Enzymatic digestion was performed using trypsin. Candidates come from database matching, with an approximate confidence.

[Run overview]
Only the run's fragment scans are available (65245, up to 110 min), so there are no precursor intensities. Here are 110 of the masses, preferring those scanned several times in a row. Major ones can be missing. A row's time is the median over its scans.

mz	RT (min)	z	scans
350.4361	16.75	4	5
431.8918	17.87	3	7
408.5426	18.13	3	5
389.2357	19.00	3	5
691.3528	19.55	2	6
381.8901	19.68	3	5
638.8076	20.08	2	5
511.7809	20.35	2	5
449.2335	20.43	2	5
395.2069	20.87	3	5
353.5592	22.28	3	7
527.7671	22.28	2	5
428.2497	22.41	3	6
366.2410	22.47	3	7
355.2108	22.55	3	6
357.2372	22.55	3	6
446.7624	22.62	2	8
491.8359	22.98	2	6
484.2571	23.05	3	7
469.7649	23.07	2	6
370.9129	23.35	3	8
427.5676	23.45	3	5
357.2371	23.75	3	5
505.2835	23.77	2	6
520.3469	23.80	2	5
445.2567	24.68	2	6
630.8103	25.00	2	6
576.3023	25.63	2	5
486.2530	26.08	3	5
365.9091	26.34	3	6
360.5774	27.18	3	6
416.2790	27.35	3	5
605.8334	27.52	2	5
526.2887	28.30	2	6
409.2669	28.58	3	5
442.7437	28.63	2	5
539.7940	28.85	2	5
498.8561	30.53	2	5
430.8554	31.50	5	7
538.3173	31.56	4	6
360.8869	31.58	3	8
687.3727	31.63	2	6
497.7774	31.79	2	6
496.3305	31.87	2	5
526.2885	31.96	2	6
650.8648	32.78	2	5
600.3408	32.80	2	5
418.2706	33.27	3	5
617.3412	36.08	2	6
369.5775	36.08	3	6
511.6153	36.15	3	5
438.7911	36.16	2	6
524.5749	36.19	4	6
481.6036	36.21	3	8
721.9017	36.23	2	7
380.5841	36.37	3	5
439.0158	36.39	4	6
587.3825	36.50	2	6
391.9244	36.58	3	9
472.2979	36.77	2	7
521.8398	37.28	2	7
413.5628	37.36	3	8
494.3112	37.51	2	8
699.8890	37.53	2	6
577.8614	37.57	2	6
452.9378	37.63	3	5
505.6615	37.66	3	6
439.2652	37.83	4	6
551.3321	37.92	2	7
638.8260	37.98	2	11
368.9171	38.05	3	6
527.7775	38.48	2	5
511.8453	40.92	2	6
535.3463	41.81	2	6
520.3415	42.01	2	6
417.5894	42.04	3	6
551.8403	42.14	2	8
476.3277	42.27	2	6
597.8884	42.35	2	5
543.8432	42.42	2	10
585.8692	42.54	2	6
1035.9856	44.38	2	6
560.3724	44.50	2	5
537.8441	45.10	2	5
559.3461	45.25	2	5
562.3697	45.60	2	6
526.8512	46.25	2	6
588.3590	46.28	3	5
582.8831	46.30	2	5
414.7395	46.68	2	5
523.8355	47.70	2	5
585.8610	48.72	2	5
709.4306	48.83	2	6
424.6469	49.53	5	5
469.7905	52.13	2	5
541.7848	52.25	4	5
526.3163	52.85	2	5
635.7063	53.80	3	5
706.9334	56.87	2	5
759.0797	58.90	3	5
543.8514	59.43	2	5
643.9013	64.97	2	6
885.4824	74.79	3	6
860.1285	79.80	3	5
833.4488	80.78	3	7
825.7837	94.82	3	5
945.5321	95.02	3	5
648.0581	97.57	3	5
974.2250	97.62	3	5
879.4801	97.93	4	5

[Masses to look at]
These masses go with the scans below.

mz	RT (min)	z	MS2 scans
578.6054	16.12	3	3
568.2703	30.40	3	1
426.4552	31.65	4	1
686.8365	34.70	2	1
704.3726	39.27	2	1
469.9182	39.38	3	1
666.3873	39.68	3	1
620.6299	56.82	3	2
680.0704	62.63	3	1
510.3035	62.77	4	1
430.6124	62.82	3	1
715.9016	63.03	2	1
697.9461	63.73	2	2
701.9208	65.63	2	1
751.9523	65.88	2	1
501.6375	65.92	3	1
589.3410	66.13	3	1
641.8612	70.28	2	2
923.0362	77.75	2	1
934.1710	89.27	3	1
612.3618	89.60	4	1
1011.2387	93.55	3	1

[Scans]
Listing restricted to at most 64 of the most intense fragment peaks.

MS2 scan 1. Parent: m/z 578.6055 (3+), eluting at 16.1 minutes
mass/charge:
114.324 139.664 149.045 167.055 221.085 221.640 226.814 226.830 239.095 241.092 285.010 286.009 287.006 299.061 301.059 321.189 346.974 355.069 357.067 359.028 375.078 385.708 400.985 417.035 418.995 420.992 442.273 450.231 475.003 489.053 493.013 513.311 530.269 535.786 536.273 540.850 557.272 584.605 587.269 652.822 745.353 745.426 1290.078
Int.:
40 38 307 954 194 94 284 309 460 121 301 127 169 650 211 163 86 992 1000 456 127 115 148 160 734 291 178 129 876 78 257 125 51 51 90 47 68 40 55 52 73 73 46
Likeliest peptide: [+304.2071]-HAQEEM[+15.9949]THM[+15.9949]QR, high, 90%
Assignments: [(221.640, "b1++"), (321.189, "b3++"), (385.708, "b4++"), (442.273, "b1+"), (450.231, "b5++"), (513.311, "b2+"), (557.272, "parent-CH4SO+++"), (587.269, "y4+")]

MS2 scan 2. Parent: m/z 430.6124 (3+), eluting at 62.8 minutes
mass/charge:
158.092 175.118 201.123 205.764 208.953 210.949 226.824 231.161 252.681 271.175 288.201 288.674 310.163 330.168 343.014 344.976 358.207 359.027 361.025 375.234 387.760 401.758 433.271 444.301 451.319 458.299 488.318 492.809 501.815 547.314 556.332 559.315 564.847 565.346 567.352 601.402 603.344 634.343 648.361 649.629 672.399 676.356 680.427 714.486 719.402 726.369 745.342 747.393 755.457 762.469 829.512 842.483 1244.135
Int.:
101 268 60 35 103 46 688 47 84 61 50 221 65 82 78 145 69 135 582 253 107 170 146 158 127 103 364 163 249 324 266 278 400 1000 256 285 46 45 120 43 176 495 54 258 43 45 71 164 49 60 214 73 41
Likeliest peptide: [+304.2071]-RDILISLR, low, 50%; or [+304.2071]-RDIILSLR, low, 50%
Assignments for the leading candidate: [(158.092, "y1-NH3+"), (175.118, "y1+"), (231.161, "b1++"), (271.175, "y2-NH3+"), (288.201, "y2+"), (288.674, "b2++"), (358.207, "y3-NH3+"), (375.234, "y3+"), (401.758, "b4++"), (458.299, "b5++"), (488.318, "y4+"), (492.809, "b6-H2O++"), (501.815, "b6++"), (559.315, "b2-NH3+"), (601.402, "y5+"), (672.399, "b3-NH3+"), (714.486, "y6+"), (829.512, "y7+")]

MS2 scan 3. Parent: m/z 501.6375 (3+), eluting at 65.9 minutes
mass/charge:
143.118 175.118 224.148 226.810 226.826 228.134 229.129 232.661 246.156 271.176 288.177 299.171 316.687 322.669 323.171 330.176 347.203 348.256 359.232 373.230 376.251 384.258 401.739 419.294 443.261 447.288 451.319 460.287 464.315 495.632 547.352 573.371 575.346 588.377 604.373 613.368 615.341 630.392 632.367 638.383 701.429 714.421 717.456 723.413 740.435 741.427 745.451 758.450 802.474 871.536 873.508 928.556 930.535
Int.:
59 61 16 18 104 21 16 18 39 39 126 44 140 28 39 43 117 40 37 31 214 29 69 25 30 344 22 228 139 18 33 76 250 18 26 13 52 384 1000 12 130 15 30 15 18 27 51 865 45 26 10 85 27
Likeliest peptide: [+304.2071]-AAQGIGAGLLTAR, very high, 99%
Assignments: [(175.118, "y1+"), (228.134, "int. GIG"), (229.129, "y2-NH3+"), (246.156, "y2+"), (299.171, "int. QGI"), (330.176, "y3-NH3+"), (347.203, "y3+"), (348.256, "a1+"), (376.251, "b1+"), (419.294, "a2+"), (443.261, "y4-NH3+"), (447.288, "b2+"), (460.287, "y4+"), (495.632, "parent-H2O+++"), (547.352, "a3+"), (573.371, "y5+"), (575.346, "b3+"), (604.373, "a4+"), (613.368, "y6-NH3+"), (615.341, "b4-NH3+"), (630.392, "y6+"), (632.367, "b4+"), (701.429, "y7+"), (717.456, "a5+"), (740.435, "y8-H2O+"), (741.427, "y8-NH3+"), (745.451, "b5+"), (758.450, "y8+"), (802.474, "b6+"), (871.536, "y9+"), (873.508, "b7+"), (928.556, "y10+"), (930.535, "b8+")]

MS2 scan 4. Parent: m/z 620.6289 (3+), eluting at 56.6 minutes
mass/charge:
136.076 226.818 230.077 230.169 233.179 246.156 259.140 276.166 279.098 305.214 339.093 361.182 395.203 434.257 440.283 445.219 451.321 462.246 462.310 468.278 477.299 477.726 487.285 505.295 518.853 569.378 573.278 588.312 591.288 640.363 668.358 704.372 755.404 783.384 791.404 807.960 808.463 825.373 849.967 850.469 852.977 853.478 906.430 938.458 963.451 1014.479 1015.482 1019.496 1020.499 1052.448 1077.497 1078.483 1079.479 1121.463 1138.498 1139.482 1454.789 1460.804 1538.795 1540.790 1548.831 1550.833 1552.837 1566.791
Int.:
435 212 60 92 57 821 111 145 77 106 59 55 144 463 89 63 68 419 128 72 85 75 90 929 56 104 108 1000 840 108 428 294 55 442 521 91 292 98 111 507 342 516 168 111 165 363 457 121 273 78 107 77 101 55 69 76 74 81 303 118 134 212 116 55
Likeliest peptide: [+304.2071]-EAYDNGDSIEWTR, very high, 99%
Assignments: [(136.076, "immonium Y"), (230.077, "int. DN"), (259.140, "y2-NH3+"), (276.166, "y2+"), (279.098, "int. YD"), (305.214, "whole tag"), (434.257, "b1+"), (445.219, "y3-NH3+"), (462.246, "y3+"), (477.299, "a2+"), (487.285, "b2-H2O+"), (505.295, "b2+"), (573.278, "y4-H2O+"), (591.288, "y4+"), (640.363, "a3+"), (668.358, "b3+"), (704.372, "y5+"), (783.384, "b4+"), (791.404, "y6+"), (906.430, "y7+"), (963.451, "y8+"), (1052.448, "b7-NH3+"), (1077.497, "y9+"), (1138.498, "b8-H2O+"), (1139.482, "b8-NH3+")]

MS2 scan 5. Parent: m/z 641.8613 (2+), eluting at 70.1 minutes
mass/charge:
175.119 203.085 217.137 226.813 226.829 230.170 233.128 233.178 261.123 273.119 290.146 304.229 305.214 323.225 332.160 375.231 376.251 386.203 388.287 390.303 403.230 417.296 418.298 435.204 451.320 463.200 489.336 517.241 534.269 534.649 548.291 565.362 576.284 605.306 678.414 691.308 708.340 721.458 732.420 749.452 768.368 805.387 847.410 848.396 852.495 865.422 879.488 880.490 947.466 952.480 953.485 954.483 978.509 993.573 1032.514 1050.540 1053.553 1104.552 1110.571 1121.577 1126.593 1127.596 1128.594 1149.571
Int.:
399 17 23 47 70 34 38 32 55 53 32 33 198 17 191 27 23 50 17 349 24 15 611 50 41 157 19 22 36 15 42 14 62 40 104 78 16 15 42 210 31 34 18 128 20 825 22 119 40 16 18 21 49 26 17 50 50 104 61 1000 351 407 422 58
Likeliest peptide: [+304.2071]-IPYAMIDR, very high, 99%
Assignments: [(175.119, "y1+"), (203.085, "int. AM"), (233.128, "int. PY-CO"), (261.123, "int. PY"), (273.119, "y2-NH3+"), (290.146, "y2+"), (305.214, "whole tag"), (332.160, "int. PYA"), (386.203, "y3-NH3+"), (390.303, "a1+"), (403.230, "y3+"), (418.298, "b1+"), (463.200, "int. PYAM"), (517.241, "y4-NH3+"), (534.269, "y4+"), (576.284, "int. PYAMI"), (605.306, "y5+"), (678.414, "b3+"), (691.308, "int. PYAMID"), (721.458, "a4+"), (749.452, "b4+"), (768.368, "y6+"), (847.410, "y7-H2O+"), (848.396, "y7-NH3+"), (852.495, "a5+"), (865.422, "y7+"), (880.490, "b5+"), (993.573, "b6+")]

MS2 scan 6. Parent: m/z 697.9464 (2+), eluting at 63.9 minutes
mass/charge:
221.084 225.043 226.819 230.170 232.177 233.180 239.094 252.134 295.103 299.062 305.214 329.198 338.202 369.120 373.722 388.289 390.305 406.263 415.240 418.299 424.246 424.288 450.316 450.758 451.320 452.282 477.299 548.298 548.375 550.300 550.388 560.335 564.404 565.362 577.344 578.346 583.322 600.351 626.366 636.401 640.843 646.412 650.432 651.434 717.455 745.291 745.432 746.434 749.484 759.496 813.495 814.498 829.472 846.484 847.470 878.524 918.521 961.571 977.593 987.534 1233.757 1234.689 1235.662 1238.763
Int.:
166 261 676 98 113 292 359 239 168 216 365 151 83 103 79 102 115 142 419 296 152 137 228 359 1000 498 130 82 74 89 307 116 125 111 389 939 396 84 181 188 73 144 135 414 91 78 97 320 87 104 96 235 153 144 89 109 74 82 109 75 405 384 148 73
Likeliest peptide: [+304.2071]-IVEIANK[+304.2071], very high, 99%
Assignments: [(305.214, "whole tag"), (390.305, "a1+"), (418.299, "b1+"), (451.320, "y1+"), (565.362, "y2+"), (636.401, "y3+"), (646.412, "b3+"), (749.484, "y4+"), (759.496, "b4+"), (878.524, "y5+"), (977.593, "y6+")]
Probable co-eluting peptide: [+304.2071]-TATPATASQFYTVK[+304.2071] (3+), giving b2+ 477.299, y2+ 550.388, b3+ 578.346, y3+ 651.434, b5+ 746.434, y4+ 814.498, b7+ 918.521, y5+ 961.571

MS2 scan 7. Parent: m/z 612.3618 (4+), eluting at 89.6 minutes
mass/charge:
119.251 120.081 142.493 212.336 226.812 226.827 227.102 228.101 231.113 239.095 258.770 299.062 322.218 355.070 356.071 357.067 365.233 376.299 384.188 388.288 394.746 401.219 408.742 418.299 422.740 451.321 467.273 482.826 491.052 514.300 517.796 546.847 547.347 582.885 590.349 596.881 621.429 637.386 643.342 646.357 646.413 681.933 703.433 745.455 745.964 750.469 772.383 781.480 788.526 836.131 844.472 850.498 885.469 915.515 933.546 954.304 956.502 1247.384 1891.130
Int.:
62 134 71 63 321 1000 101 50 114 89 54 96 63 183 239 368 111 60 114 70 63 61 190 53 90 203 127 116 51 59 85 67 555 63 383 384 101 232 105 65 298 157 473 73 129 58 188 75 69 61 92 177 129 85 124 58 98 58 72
Likeliest peptide: [+304.2071]-NIK[+304.2071]EVVAQAIEELPER, very high, 98%
Assignments: [(384.188, "y3-NH3+"), (401.219, "y3+"), (482.826, "b3++"), (514.300, "y4+"), (547.347, "b4++"), (596.881, "b5++"), (643.342, "y5+"), (646.413, "b6++"), (681.933, "b7++"), (745.964, "b8++"), (772.383, "y6+"), (781.480, "b9++"), (885.469, "y7+"), (956.502, "y8+")]

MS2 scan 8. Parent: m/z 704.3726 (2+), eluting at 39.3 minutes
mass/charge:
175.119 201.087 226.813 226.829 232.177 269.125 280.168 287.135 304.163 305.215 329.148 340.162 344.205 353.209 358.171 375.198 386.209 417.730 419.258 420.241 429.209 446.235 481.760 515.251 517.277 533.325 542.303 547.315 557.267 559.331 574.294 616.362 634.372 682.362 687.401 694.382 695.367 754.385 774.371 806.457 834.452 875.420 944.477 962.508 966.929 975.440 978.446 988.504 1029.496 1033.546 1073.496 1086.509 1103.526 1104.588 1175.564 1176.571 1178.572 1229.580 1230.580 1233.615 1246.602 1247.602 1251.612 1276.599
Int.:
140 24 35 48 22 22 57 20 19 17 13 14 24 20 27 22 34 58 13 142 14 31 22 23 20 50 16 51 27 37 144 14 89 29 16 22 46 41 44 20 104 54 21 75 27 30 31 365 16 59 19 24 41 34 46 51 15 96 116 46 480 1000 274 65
Likeliest peptide: [+304.2071]-DLTAEQAAER, very high, 99%
Assignments: [(175.119, "y1+"), (287.135, "y2-NH3+"), (304.163, "y2+"), (305.215, "whole tag"), (329.148, "int. AEQ"), (358.171, "y3-NH3+"), (375.198, "y3+"), (420.241, "b1+"), (429.209, "y4-NH3+"), (446.235, "y4+"), (533.325, "b2+"), (557.267, "y5-NH3+"), (574.294, "y5+"), (616.362, "b3-H2O+"), (634.372, "b3+"), (687.401, "b4-H2O+"), (695.367, "parent-H2O++"), (774.371, "y7+"), (806.457, "a5+"), (834.452, "b5+"), (875.420, "y8+"), (962.508, "b6+"), (988.504, "y9+"), (1033.546, "b7+"), (1104.588, "b8+")]

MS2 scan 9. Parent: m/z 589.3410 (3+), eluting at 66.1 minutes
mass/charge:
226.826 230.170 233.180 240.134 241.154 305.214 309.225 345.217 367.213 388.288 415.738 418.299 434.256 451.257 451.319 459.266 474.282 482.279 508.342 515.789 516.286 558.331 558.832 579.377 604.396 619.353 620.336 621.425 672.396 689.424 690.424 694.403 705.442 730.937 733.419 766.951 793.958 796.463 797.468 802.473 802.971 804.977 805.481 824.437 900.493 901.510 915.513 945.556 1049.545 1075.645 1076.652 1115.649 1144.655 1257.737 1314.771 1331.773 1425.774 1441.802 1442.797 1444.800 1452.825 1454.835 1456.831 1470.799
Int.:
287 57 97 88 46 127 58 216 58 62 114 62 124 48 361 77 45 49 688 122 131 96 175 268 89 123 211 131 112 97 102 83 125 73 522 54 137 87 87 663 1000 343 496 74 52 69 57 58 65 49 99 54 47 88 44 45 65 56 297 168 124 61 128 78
Likeliest peptide: [+304.2071]-EWLPAASQAGK[+304.2071], very high, 99%
Assignments: [(240.134, "int. PAA"), (305.214, "whole tag"), (434.256, "b1+"), (451.319, "y1+"), (508.342, "y2+"), (579.377, "y3+"), (620.336, "b2+"), (689.424, "y4-H2O+"), (733.419, "b3+"), (901.510, "b5+")]

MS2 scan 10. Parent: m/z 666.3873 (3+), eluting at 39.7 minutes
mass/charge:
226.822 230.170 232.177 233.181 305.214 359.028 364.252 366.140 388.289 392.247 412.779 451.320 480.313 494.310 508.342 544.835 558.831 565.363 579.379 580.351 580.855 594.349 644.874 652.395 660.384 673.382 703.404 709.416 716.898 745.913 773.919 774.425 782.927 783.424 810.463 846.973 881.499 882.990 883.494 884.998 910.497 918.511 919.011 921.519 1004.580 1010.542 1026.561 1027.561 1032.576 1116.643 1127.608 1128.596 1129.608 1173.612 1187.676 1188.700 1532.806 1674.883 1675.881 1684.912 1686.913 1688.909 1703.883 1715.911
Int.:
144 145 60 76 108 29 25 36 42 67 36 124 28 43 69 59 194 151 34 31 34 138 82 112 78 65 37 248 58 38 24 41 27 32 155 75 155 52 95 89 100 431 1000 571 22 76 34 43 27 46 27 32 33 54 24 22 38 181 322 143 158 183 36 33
Likeliest peptide: [+304.2071]-SK[+304.2071]YEATGSGGK[+304.2071], very high, 99%
Assignments: [(305.214, "whole tag"), (364.252, "a1+"), (392.247, "b1+"), (412.779, "b2++"), (451.320, "y1+"), (494.310, "b3++"), (508.342, "y2+"), (558.831, "b4++"), (565.363, "y3+"), (594.349, "b5++"), (644.874, "b6++"), (652.395, "y4+"), (660.384, "parent-H2O+++"), (673.382, "b7++"), (709.416, "y5+"), (716.898, "b8++"), (773.919, "b10++"), (774.425, "b10++ isotope"), (810.463, "y6+"), (881.499, "y7+"), (1010.542, "y8+"), (1116.643, "b4+"), (1173.612, "y9+")]

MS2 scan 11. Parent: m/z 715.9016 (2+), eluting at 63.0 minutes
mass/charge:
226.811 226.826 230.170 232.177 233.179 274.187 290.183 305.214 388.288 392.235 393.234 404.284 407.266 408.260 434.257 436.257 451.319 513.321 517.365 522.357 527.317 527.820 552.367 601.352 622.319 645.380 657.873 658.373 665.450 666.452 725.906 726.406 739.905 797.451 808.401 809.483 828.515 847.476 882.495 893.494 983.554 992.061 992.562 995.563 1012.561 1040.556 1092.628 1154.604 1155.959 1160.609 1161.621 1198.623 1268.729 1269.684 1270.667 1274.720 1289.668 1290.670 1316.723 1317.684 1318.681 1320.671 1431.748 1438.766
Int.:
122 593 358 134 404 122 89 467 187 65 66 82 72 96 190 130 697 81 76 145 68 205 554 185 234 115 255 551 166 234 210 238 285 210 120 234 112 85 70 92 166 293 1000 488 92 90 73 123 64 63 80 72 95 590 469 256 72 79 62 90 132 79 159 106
Likeliest peptide: [+304.2071]-MADWTAK[+304.2071], high, 95%
Assignments: [(305.214, "whole tag"), (408.260, "a1+"), (436.257, "b1+"), (451.319, "y1+"), (522.357, "y2+"), (622.319, "b3+"), (808.401, "b4+"), (809.483, "y4+")]

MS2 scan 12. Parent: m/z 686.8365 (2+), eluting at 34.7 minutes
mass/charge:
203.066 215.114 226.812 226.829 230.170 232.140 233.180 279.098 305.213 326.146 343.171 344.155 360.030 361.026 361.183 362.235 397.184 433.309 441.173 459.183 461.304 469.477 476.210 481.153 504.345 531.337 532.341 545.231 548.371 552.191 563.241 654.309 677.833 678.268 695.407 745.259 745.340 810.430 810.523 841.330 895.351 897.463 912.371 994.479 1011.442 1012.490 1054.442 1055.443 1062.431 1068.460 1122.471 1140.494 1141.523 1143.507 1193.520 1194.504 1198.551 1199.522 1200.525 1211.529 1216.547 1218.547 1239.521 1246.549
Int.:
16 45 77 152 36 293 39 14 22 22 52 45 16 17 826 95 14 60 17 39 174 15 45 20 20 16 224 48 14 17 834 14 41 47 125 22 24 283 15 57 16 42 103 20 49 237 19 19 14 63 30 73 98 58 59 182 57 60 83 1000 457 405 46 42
Likeliest peptide: [+304.2071]-GVAYDSDEGR, very high, 99%
Assignments: [(203.066, "int. DS"), (215.114, "y2-NH3+"), (232.140, "y2+"), (279.098, "int. YD"), (305.213, "whole tag"), (343.171, "y3-H2O+"), (344.155, "y3-NH3+"), (361.183, "y3+"), (362.235, "b1+"), (433.309, "a2+"), (459.183, "y4-NH3+"), (461.304, "b2+"), (476.210, "y4+"), (481.153, "int. YDSD"), (504.345, "a3+"), (532.341, "b3+"), (545.231, "y5-H2O+"), (563.241, "y5+"), (677.833, "parent-H2O++"), (678.268, "y6+"), (695.407, "b4+"), (810.430, "b5+"), (841.330, "y7+"), (895.351, "y8-NH3+"), (897.463, "b6+"), (912.371, "y8+"), (994.479, "b7-H2O+"), (1011.442, "y9+"), (1012.490, "b7+"), (1141.523, "b8+"), (1198.551, "b9+")]

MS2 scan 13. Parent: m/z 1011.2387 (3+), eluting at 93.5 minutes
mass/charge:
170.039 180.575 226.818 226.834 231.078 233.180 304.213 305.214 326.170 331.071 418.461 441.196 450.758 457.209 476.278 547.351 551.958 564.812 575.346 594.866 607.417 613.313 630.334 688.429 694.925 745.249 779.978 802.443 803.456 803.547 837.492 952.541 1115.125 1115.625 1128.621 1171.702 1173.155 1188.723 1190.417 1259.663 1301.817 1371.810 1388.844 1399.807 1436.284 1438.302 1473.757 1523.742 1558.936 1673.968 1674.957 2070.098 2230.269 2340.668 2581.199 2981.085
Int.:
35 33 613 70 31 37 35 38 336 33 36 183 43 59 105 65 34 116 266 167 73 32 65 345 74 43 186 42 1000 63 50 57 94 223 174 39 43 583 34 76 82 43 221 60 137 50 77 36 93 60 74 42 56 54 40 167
Likeliest peptide: [+304.2071]-GNVIDPLDMVDGISLPELLEK[+304.2071]R, very high, 99%
Assignments: [(304.213, "y2++"), (305.214, "whole tag"), (326.170, "int. IDP"), (441.196, "int. DPLD"), (457.209, "int. PLDM"), (476.278, "b2+"), (547.351, "a3+"), (575.346, "b3+"), (594.866, "y7++"), (607.417, "y2+"), (688.429, "b4+"), (694.925, "y9++"), (779.978, "y11++"), (803.456, "b5+"), (837.492, "y12++"), (952.541, "y14++"), (1115.125, "y17++"), (1115.625, "y17++ isotope"), (1128.621, "b8+"), (1171.702, "y7-NH3+"), (1188.723, "y7+"), (1259.663, "b9+"), (1301.817, "y8+"), (1371.810, "y9-NH3+"), (1388.844, "y9+"), (1473.757, "b11+"), (1558.936, "y11+"), (1673.968, "y12+"), (1674.957, "y12+ isotope")]

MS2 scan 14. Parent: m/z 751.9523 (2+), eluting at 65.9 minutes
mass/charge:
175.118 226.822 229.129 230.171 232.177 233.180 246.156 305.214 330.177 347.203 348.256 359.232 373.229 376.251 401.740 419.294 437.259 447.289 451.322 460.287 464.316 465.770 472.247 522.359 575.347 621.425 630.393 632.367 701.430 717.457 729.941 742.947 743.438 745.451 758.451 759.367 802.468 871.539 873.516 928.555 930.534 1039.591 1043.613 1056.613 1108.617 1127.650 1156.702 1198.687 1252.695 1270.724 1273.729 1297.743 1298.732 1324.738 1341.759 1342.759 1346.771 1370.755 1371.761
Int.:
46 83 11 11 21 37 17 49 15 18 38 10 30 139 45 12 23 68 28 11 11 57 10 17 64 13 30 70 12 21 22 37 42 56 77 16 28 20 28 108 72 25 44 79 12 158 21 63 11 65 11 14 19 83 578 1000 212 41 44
Same neutral mass as scan 3, at another charge and at about the same time. The peaks in common include scan 3's y2+, y3+, y4+, y6+, y7+, y8+, y9+ and y10+.
Likeliest peptide: [+304.2071]-AAQGIGAGLLTAR, very high, 99%
Assignments: [(175.118, "y1+"), (229.129, "y2-NH3+"), (246.156, "y2+"), (305.214, "whole tag"), (330.177, "y3-NH3+"), (347.203, "y3+"), (348.256, "a1+"), (376.251, "b1+"), (419.294, "a2+"), (447.289, "b2+"), (460.287, "y4+"), (575.347, "b3+"), (630.393, "y6+"), (632.367, "b4+"), (701.430, "y7+"), (717.457, "a5+"), (742.947, "parent-H2O++"), (743.438, "parent-NH3++"), (745.451, "b5+"), (758.451, "y8+"), (802.468, "b6+"), (871.539, "y9+"), (873.516, "b7+"), (928.555, "y10+"), (930.534, "b8+"), (1039.591, "y11-NH3+"), (1043.613, "b9+"), (1056.613, "y11+"), (1127.650, "y12+"), (1156.702, "b10+")]

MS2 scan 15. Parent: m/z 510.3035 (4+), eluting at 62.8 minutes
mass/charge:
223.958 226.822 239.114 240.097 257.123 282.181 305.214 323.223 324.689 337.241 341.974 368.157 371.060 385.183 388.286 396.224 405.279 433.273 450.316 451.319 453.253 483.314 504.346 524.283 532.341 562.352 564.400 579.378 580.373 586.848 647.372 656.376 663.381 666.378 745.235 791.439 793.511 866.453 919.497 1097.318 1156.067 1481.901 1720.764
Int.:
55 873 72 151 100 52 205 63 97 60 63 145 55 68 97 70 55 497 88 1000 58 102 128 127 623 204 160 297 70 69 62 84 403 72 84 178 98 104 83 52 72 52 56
Likeliest peptide: [+304.2071]-QVMQQQVVTLQK[+304.2071], very high, 99%
Assignments: [(257.123, "int. QQ"), (305.214, "whole tag"), (385.183, "int. QQQ"), (405.279, "a1+"), (433.273, "b1+"), (451.319, "y1+"), (504.346, "a2+"), (532.341, "b2+"), (562.352, "y2-NH3+"), (579.378, "y2+"), (663.381, "b3+"), (791.439, "b4+"), (793.511, "y4+"), (919.497, "b5+")]

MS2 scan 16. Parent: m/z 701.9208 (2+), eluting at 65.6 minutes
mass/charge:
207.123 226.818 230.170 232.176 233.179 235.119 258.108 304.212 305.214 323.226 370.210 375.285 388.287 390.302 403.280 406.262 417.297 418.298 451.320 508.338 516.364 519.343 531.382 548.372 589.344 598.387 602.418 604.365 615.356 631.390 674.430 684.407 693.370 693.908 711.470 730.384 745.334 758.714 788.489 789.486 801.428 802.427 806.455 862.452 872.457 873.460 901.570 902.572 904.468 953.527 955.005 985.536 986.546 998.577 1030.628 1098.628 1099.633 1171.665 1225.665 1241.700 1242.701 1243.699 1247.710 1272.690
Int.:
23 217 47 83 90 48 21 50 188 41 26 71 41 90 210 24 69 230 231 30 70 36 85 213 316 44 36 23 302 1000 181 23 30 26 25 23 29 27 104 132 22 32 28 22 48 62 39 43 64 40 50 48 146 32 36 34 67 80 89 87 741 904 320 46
Likeliest peptide: [+304.2071]-LLAADLQQAR, high, 90%
Assignments: [(305.214, "whole tag"), (390.302, "a1+"), (418.298, "b1+"), (531.382, "b2+"), (602.418, "b3+"), (615.356, "y5+"), (730.384, "y6+"), (788.489, "b5+"), (801.428, "y7+"), (872.457, "y8+"), (901.570, "b6+"), (902.572, "b6+ isotope"), (985.536, "y9+")]

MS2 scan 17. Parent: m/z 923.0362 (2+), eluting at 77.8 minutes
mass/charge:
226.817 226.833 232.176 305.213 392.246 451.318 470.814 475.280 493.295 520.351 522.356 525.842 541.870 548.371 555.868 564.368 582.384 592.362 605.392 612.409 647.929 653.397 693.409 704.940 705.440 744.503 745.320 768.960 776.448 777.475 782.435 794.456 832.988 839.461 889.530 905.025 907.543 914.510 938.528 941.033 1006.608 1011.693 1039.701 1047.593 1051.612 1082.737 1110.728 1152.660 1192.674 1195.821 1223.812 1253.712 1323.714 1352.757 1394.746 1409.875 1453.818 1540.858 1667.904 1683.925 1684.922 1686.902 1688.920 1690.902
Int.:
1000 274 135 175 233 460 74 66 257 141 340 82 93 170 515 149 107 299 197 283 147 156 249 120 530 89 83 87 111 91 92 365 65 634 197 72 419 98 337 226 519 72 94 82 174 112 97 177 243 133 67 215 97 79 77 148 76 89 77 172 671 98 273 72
Likeliest peptide: [+304.2071]-STVTTLVGEMAK[+304.2071], very high, 99%
Assignments: [(305.213, "whole tag"), (392.246, "b1+"), (451.318, "y1+"), (475.280, "b2-H2O+"), (493.295, "b2+"), (522.356, "y2+"), (564.368, "a3+"), (592.362, "b3+"), (653.397, "y3+"), (693.409, "b4+"), (776.448, "b5-H2O+"), (782.435, "y4+"), (794.456, "b5+"), (839.461, "y5+"), (889.530, "b6-H2O+"), (907.543, "b6+"), (938.528, "y6+"), (1006.608, "b7+"), (1051.612, "y7+"), (1152.660, "y8+"), (1192.674, "b9+"), (1253.712, "y9+"), (1323.714, "b10+"), (1394.746, "b11+"), (1453.818, "y11+")]

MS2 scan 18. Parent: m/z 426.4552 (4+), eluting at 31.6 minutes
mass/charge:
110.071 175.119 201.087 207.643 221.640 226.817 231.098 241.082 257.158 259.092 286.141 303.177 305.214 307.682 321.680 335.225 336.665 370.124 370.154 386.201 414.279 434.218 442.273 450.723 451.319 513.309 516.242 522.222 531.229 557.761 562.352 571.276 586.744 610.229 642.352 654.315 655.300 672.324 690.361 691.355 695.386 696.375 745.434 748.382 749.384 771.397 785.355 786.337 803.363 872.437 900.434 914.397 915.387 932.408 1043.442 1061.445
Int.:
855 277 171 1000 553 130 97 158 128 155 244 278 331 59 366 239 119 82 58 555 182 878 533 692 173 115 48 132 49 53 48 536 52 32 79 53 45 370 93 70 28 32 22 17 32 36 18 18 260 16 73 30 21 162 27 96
Relative to scan 1, the neutral mass is about 31.00 Da lighter. Recurring here: that scan's b1+, b1++ and b2+.
Likeliest peptide: [+304.2071]-HAQ[+0.9840]EEMTHMQR, very high, 99%
Assignments: [(110.071, "immonium H"), (175.119, "y1+"), (201.087, "int. AQ[+0.9840]"), (221.640, "b1++"), (231.098, "int. Q[+0.9840]E-CO"), (241.082, "int. Q[+0.9840]E-H2O"), (257.158, "b2++"), (259.092, "int. Q[+0.9840]E"), (286.141, "y4++"), (303.177, "y2+"), (305.214, "whole tag"), (321.680, "b3++"), (336.665, "y5++"), (370.154, "int. MTH"), (386.201, "b4++"), (414.279, "a1+"), (434.218, "y3+"), (442.273, "b1+"), (450.723, "b5++"), (513.309, "b2+"), (516.242, "b6++"), (522.222, "y8-H2O++"), (531.229, "y8++"), (557.761, "b7-H2O++"), (571.276, "y4+"), (586.744, "y9-H2O++"), (642.352, "b3+"), (654.315, "y5-H2O+"), (655.300, "y5-NH3+"), (672.324, "y5+"), (771.397, "b4+"), (785.355, "y6-H2O+"), (786.337, "y6-NH3+"), (803.363, "y6+"), (872.437, "a5+"), (900.434, "b5+"), (914.397, "y7-H2O+"), (915.387, "y7-NH3+"), (932.408, "y7+"), (1043.442, "y8-H2O+"), (1061.445, "y8+")]

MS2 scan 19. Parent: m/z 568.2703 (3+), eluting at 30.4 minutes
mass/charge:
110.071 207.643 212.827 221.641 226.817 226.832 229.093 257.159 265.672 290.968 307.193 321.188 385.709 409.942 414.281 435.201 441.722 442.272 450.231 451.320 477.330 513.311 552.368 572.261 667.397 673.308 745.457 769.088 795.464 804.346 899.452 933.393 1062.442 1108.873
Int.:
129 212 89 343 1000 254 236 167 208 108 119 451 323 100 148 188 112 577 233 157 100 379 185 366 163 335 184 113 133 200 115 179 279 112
The same neutral mass as scan 18, in a different charge state. A modification may sit on another residue here, which would move the fragments between the two sites. Shared peaks include that scan's b1+, b1++, b2+ and b2++.
Likeliest peptide: [+304.2071]-HAQEEMTHMQ[+0.9840]R, high, 95%
Assignments: [(110.071, "immonium H"), (221.641, "b1++"), (257.159, "b2++"), (321.188, "b3++"), (385.709, "b4++"), (414.281, "a1+"), (435.201, "y3+"), (441.722, "b5-NH3++"), (442.272, "b1+"), (450.231, "b5++"), (513.311, "b2+"), (572.261, "y4+"), (673.308, "y5+"), (804.346, "y6+"), (899.452, "b5+"), (933.393, "y7+"), (1062.442, "y8+")]

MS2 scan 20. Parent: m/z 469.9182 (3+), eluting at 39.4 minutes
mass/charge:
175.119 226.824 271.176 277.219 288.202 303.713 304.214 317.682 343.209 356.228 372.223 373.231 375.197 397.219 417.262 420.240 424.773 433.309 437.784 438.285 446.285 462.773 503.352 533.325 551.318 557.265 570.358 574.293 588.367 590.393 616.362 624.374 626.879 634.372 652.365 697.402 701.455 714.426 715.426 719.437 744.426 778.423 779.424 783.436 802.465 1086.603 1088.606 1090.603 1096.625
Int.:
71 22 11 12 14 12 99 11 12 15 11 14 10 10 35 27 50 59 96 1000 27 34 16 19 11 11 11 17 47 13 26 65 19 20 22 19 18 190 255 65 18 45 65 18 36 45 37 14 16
Same neutral mass as scan 8, in a different charge state and at about the same time. Shared peaks include that scan's b1+, b2+, b3+, y1+, y3+ and y5+.
Likeliest peptide: [+304.2071]-DLTAEQAAER, high, 90%
Assignments: [(175.119, "y1+"), (375.197, "y3+"), (420.240, "b1+"), (533.325, "b2+"), (557.265, "y5-NH3+"), (574.293, "y5+"), (616.362, "b3-H2O+"), (634.372, "b3+")]

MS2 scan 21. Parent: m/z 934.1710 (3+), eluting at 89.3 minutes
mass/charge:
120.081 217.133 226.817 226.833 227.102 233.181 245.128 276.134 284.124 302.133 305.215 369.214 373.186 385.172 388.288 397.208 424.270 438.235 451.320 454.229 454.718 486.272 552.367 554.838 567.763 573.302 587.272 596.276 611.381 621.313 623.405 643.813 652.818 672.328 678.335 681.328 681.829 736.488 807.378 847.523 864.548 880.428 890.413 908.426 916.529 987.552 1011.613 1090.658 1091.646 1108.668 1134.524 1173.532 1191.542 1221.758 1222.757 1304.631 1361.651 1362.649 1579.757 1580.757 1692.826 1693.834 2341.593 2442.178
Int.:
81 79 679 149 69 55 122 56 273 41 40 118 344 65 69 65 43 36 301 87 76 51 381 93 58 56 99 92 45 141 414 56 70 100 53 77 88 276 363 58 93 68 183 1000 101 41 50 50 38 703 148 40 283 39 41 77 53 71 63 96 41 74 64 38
Likeliest peptide: [+304.2071]-SNDGETPEGIGFAIPFQLATK[+304.2071], very high, 99%
Assignments: [(120.081, "immonium F"), (217.133, "int. PF-CO"), (227.102, "int. PE"), (245.128, "int. PF"), (276.134, "int. FQ"), (284.124, "int. PEG"), (305.215, "whole tag"), (373.186, "int. PFQ"), (385.172, "int. GETP"), (397.208, "int. PEGI"), (451.320, "y1+"), (454.229, "int. PEGIG"), (486.272, "int. IPFQ"), (552.367, "y2+"), (554.838, "y7++"), (611.381, "y8++"), (621.313, "b3+"), (623.405, "y3+"), (678.335, "b4+"), (736.488, "y4+"), (807.378, "b5+"), (847.523, "y5-NH3+"), (864.548, "y5+"), (880.428, "a6+"), (890.413, "b6-H2O+"), (908.426, "b6+"), (1011.613, "y6+"), (1090.658, "y7-H2O+"), (1091.646, "y7-NH3+"), (1108.668, "y7+"), (1134.524, "b8+"), (1173.532, "b9-H2O+"), (1191.542, "b9+"), (1221.758, "y8+"), (1222.757, "y8+ isotope"), (1304.631, "b10+"), (1361.651, "b11+"), (1362.649, "b11+ isotope"), (1579.757, "b13+"), (1580.757, "b13+ isotope"), (1692.826, "b14+"), (1693.834, "b14+ isotope")]

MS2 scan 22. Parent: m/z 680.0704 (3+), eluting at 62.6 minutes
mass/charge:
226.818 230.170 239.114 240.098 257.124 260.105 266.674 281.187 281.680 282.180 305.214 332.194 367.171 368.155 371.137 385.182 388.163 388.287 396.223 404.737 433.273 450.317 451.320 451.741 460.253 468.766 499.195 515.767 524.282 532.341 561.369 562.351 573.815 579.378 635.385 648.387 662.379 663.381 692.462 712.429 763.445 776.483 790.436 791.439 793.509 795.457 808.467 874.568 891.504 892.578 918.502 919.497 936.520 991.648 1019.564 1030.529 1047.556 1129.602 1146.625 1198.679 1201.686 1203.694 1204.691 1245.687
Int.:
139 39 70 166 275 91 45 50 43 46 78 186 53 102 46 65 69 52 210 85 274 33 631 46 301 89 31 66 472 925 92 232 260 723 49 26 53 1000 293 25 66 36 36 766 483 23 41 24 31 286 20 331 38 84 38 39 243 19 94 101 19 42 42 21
The same neutral mass as scan 15, in a different charge state and at about the same time. The peaks in common include scan 15's b1+, b2+, b3+, b4+, b5+, y1+, y2+ and y4+.
Likeliest peptide: [+304.2071]-QVMQQQVVTLQK[+304.2071], very high, 99%
Assignments: [(257.124, "int. QQ"), (260.105, "int. MQ"), (281.680, "y2-NH3++"), (305.214, "whole tag"), (385.182, "int. QQQ"), (388.163, "int. MQQ"), (433.273, "b1+"), (451.320, "y1+"), (532.341, "b2+"), (561.369, "y2-H2O+"), (562.351, "y2-NH3+"), (579.378, "y2+"), (635.385, "a3+"), (663.381, "b3+"), (692.462, "y3+"), (763.445, "a4+"), (776.483, "y4-NH3+"), (791.439, "b4+"), (793.509, "y4+"), (874.568, "y5-H2O+"), (891.504, "a5+"), (892.578, "y5+"), (919.497, "b5+"), (991.648, "y6+"), (1019.564, "a6+"), (1030.529, "b6-NH3+"), (1047.556, "b6+"), (1129.602, "b7-NH3+"), (1146.625, "b7+"), (1245.687, "b8+")]

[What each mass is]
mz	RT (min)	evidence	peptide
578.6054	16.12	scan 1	[+304.2071]-HAQEEM[+15.9949]THM[+15.9949]QR
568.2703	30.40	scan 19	[+304.2071]-HAQEEMTHMQ[+0.9840]R
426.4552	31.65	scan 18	[+304.2071]-HAQ[+0.9840]EEMTHMQR
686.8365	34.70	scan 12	[+304.2071]-GVAYDSDEGR
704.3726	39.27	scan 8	[+304.2071]-DLTAEQAAER
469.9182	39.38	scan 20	[+304.2071]-DLTAEQAAER
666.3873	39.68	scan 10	[+304.2071]-SK[+304.2071]YEATGSGGK[+304.2071]
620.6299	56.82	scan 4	[+304.2071]-EAYDNGDSIEWTR
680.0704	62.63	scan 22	[+304.2071]-QVMQQQVVTLQK[+304.2071]
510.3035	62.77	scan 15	[+304.2071]-QVMQQQVVTLQK[+304.2071]
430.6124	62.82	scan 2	[+304.2071]-RDILISLR (I or L uncertain)
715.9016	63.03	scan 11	[+304.2071]-MADWTAK[+304.2071]
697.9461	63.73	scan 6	[+304.2071]-IVEIANK[+304.2071]
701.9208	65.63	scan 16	[+304.2071]-LLAADLQQAR
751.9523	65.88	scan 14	[+304.2071]-AAQGIGAGLLTAR
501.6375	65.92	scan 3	[+304.2071]-AAQGIGAGLLTAR
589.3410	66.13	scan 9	[+304.2071]-EWLPAASQAGK[+304.2071]
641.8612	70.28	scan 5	[+304.2071]-IPYAMIDR
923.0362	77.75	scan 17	[+304.2071]-STVTTLVGEMAK[+304.2071]
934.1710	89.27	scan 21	[+304.2071]-SNDGETPEGIGFAIPFQLATK[+304.2071]
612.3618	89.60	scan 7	[+304.2071]-NIK[+304.2071]EVVAQAIEELPER
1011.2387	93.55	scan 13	[+304.2071]-GNVIDPLDMVDGISLPELLEK[+304.2071]R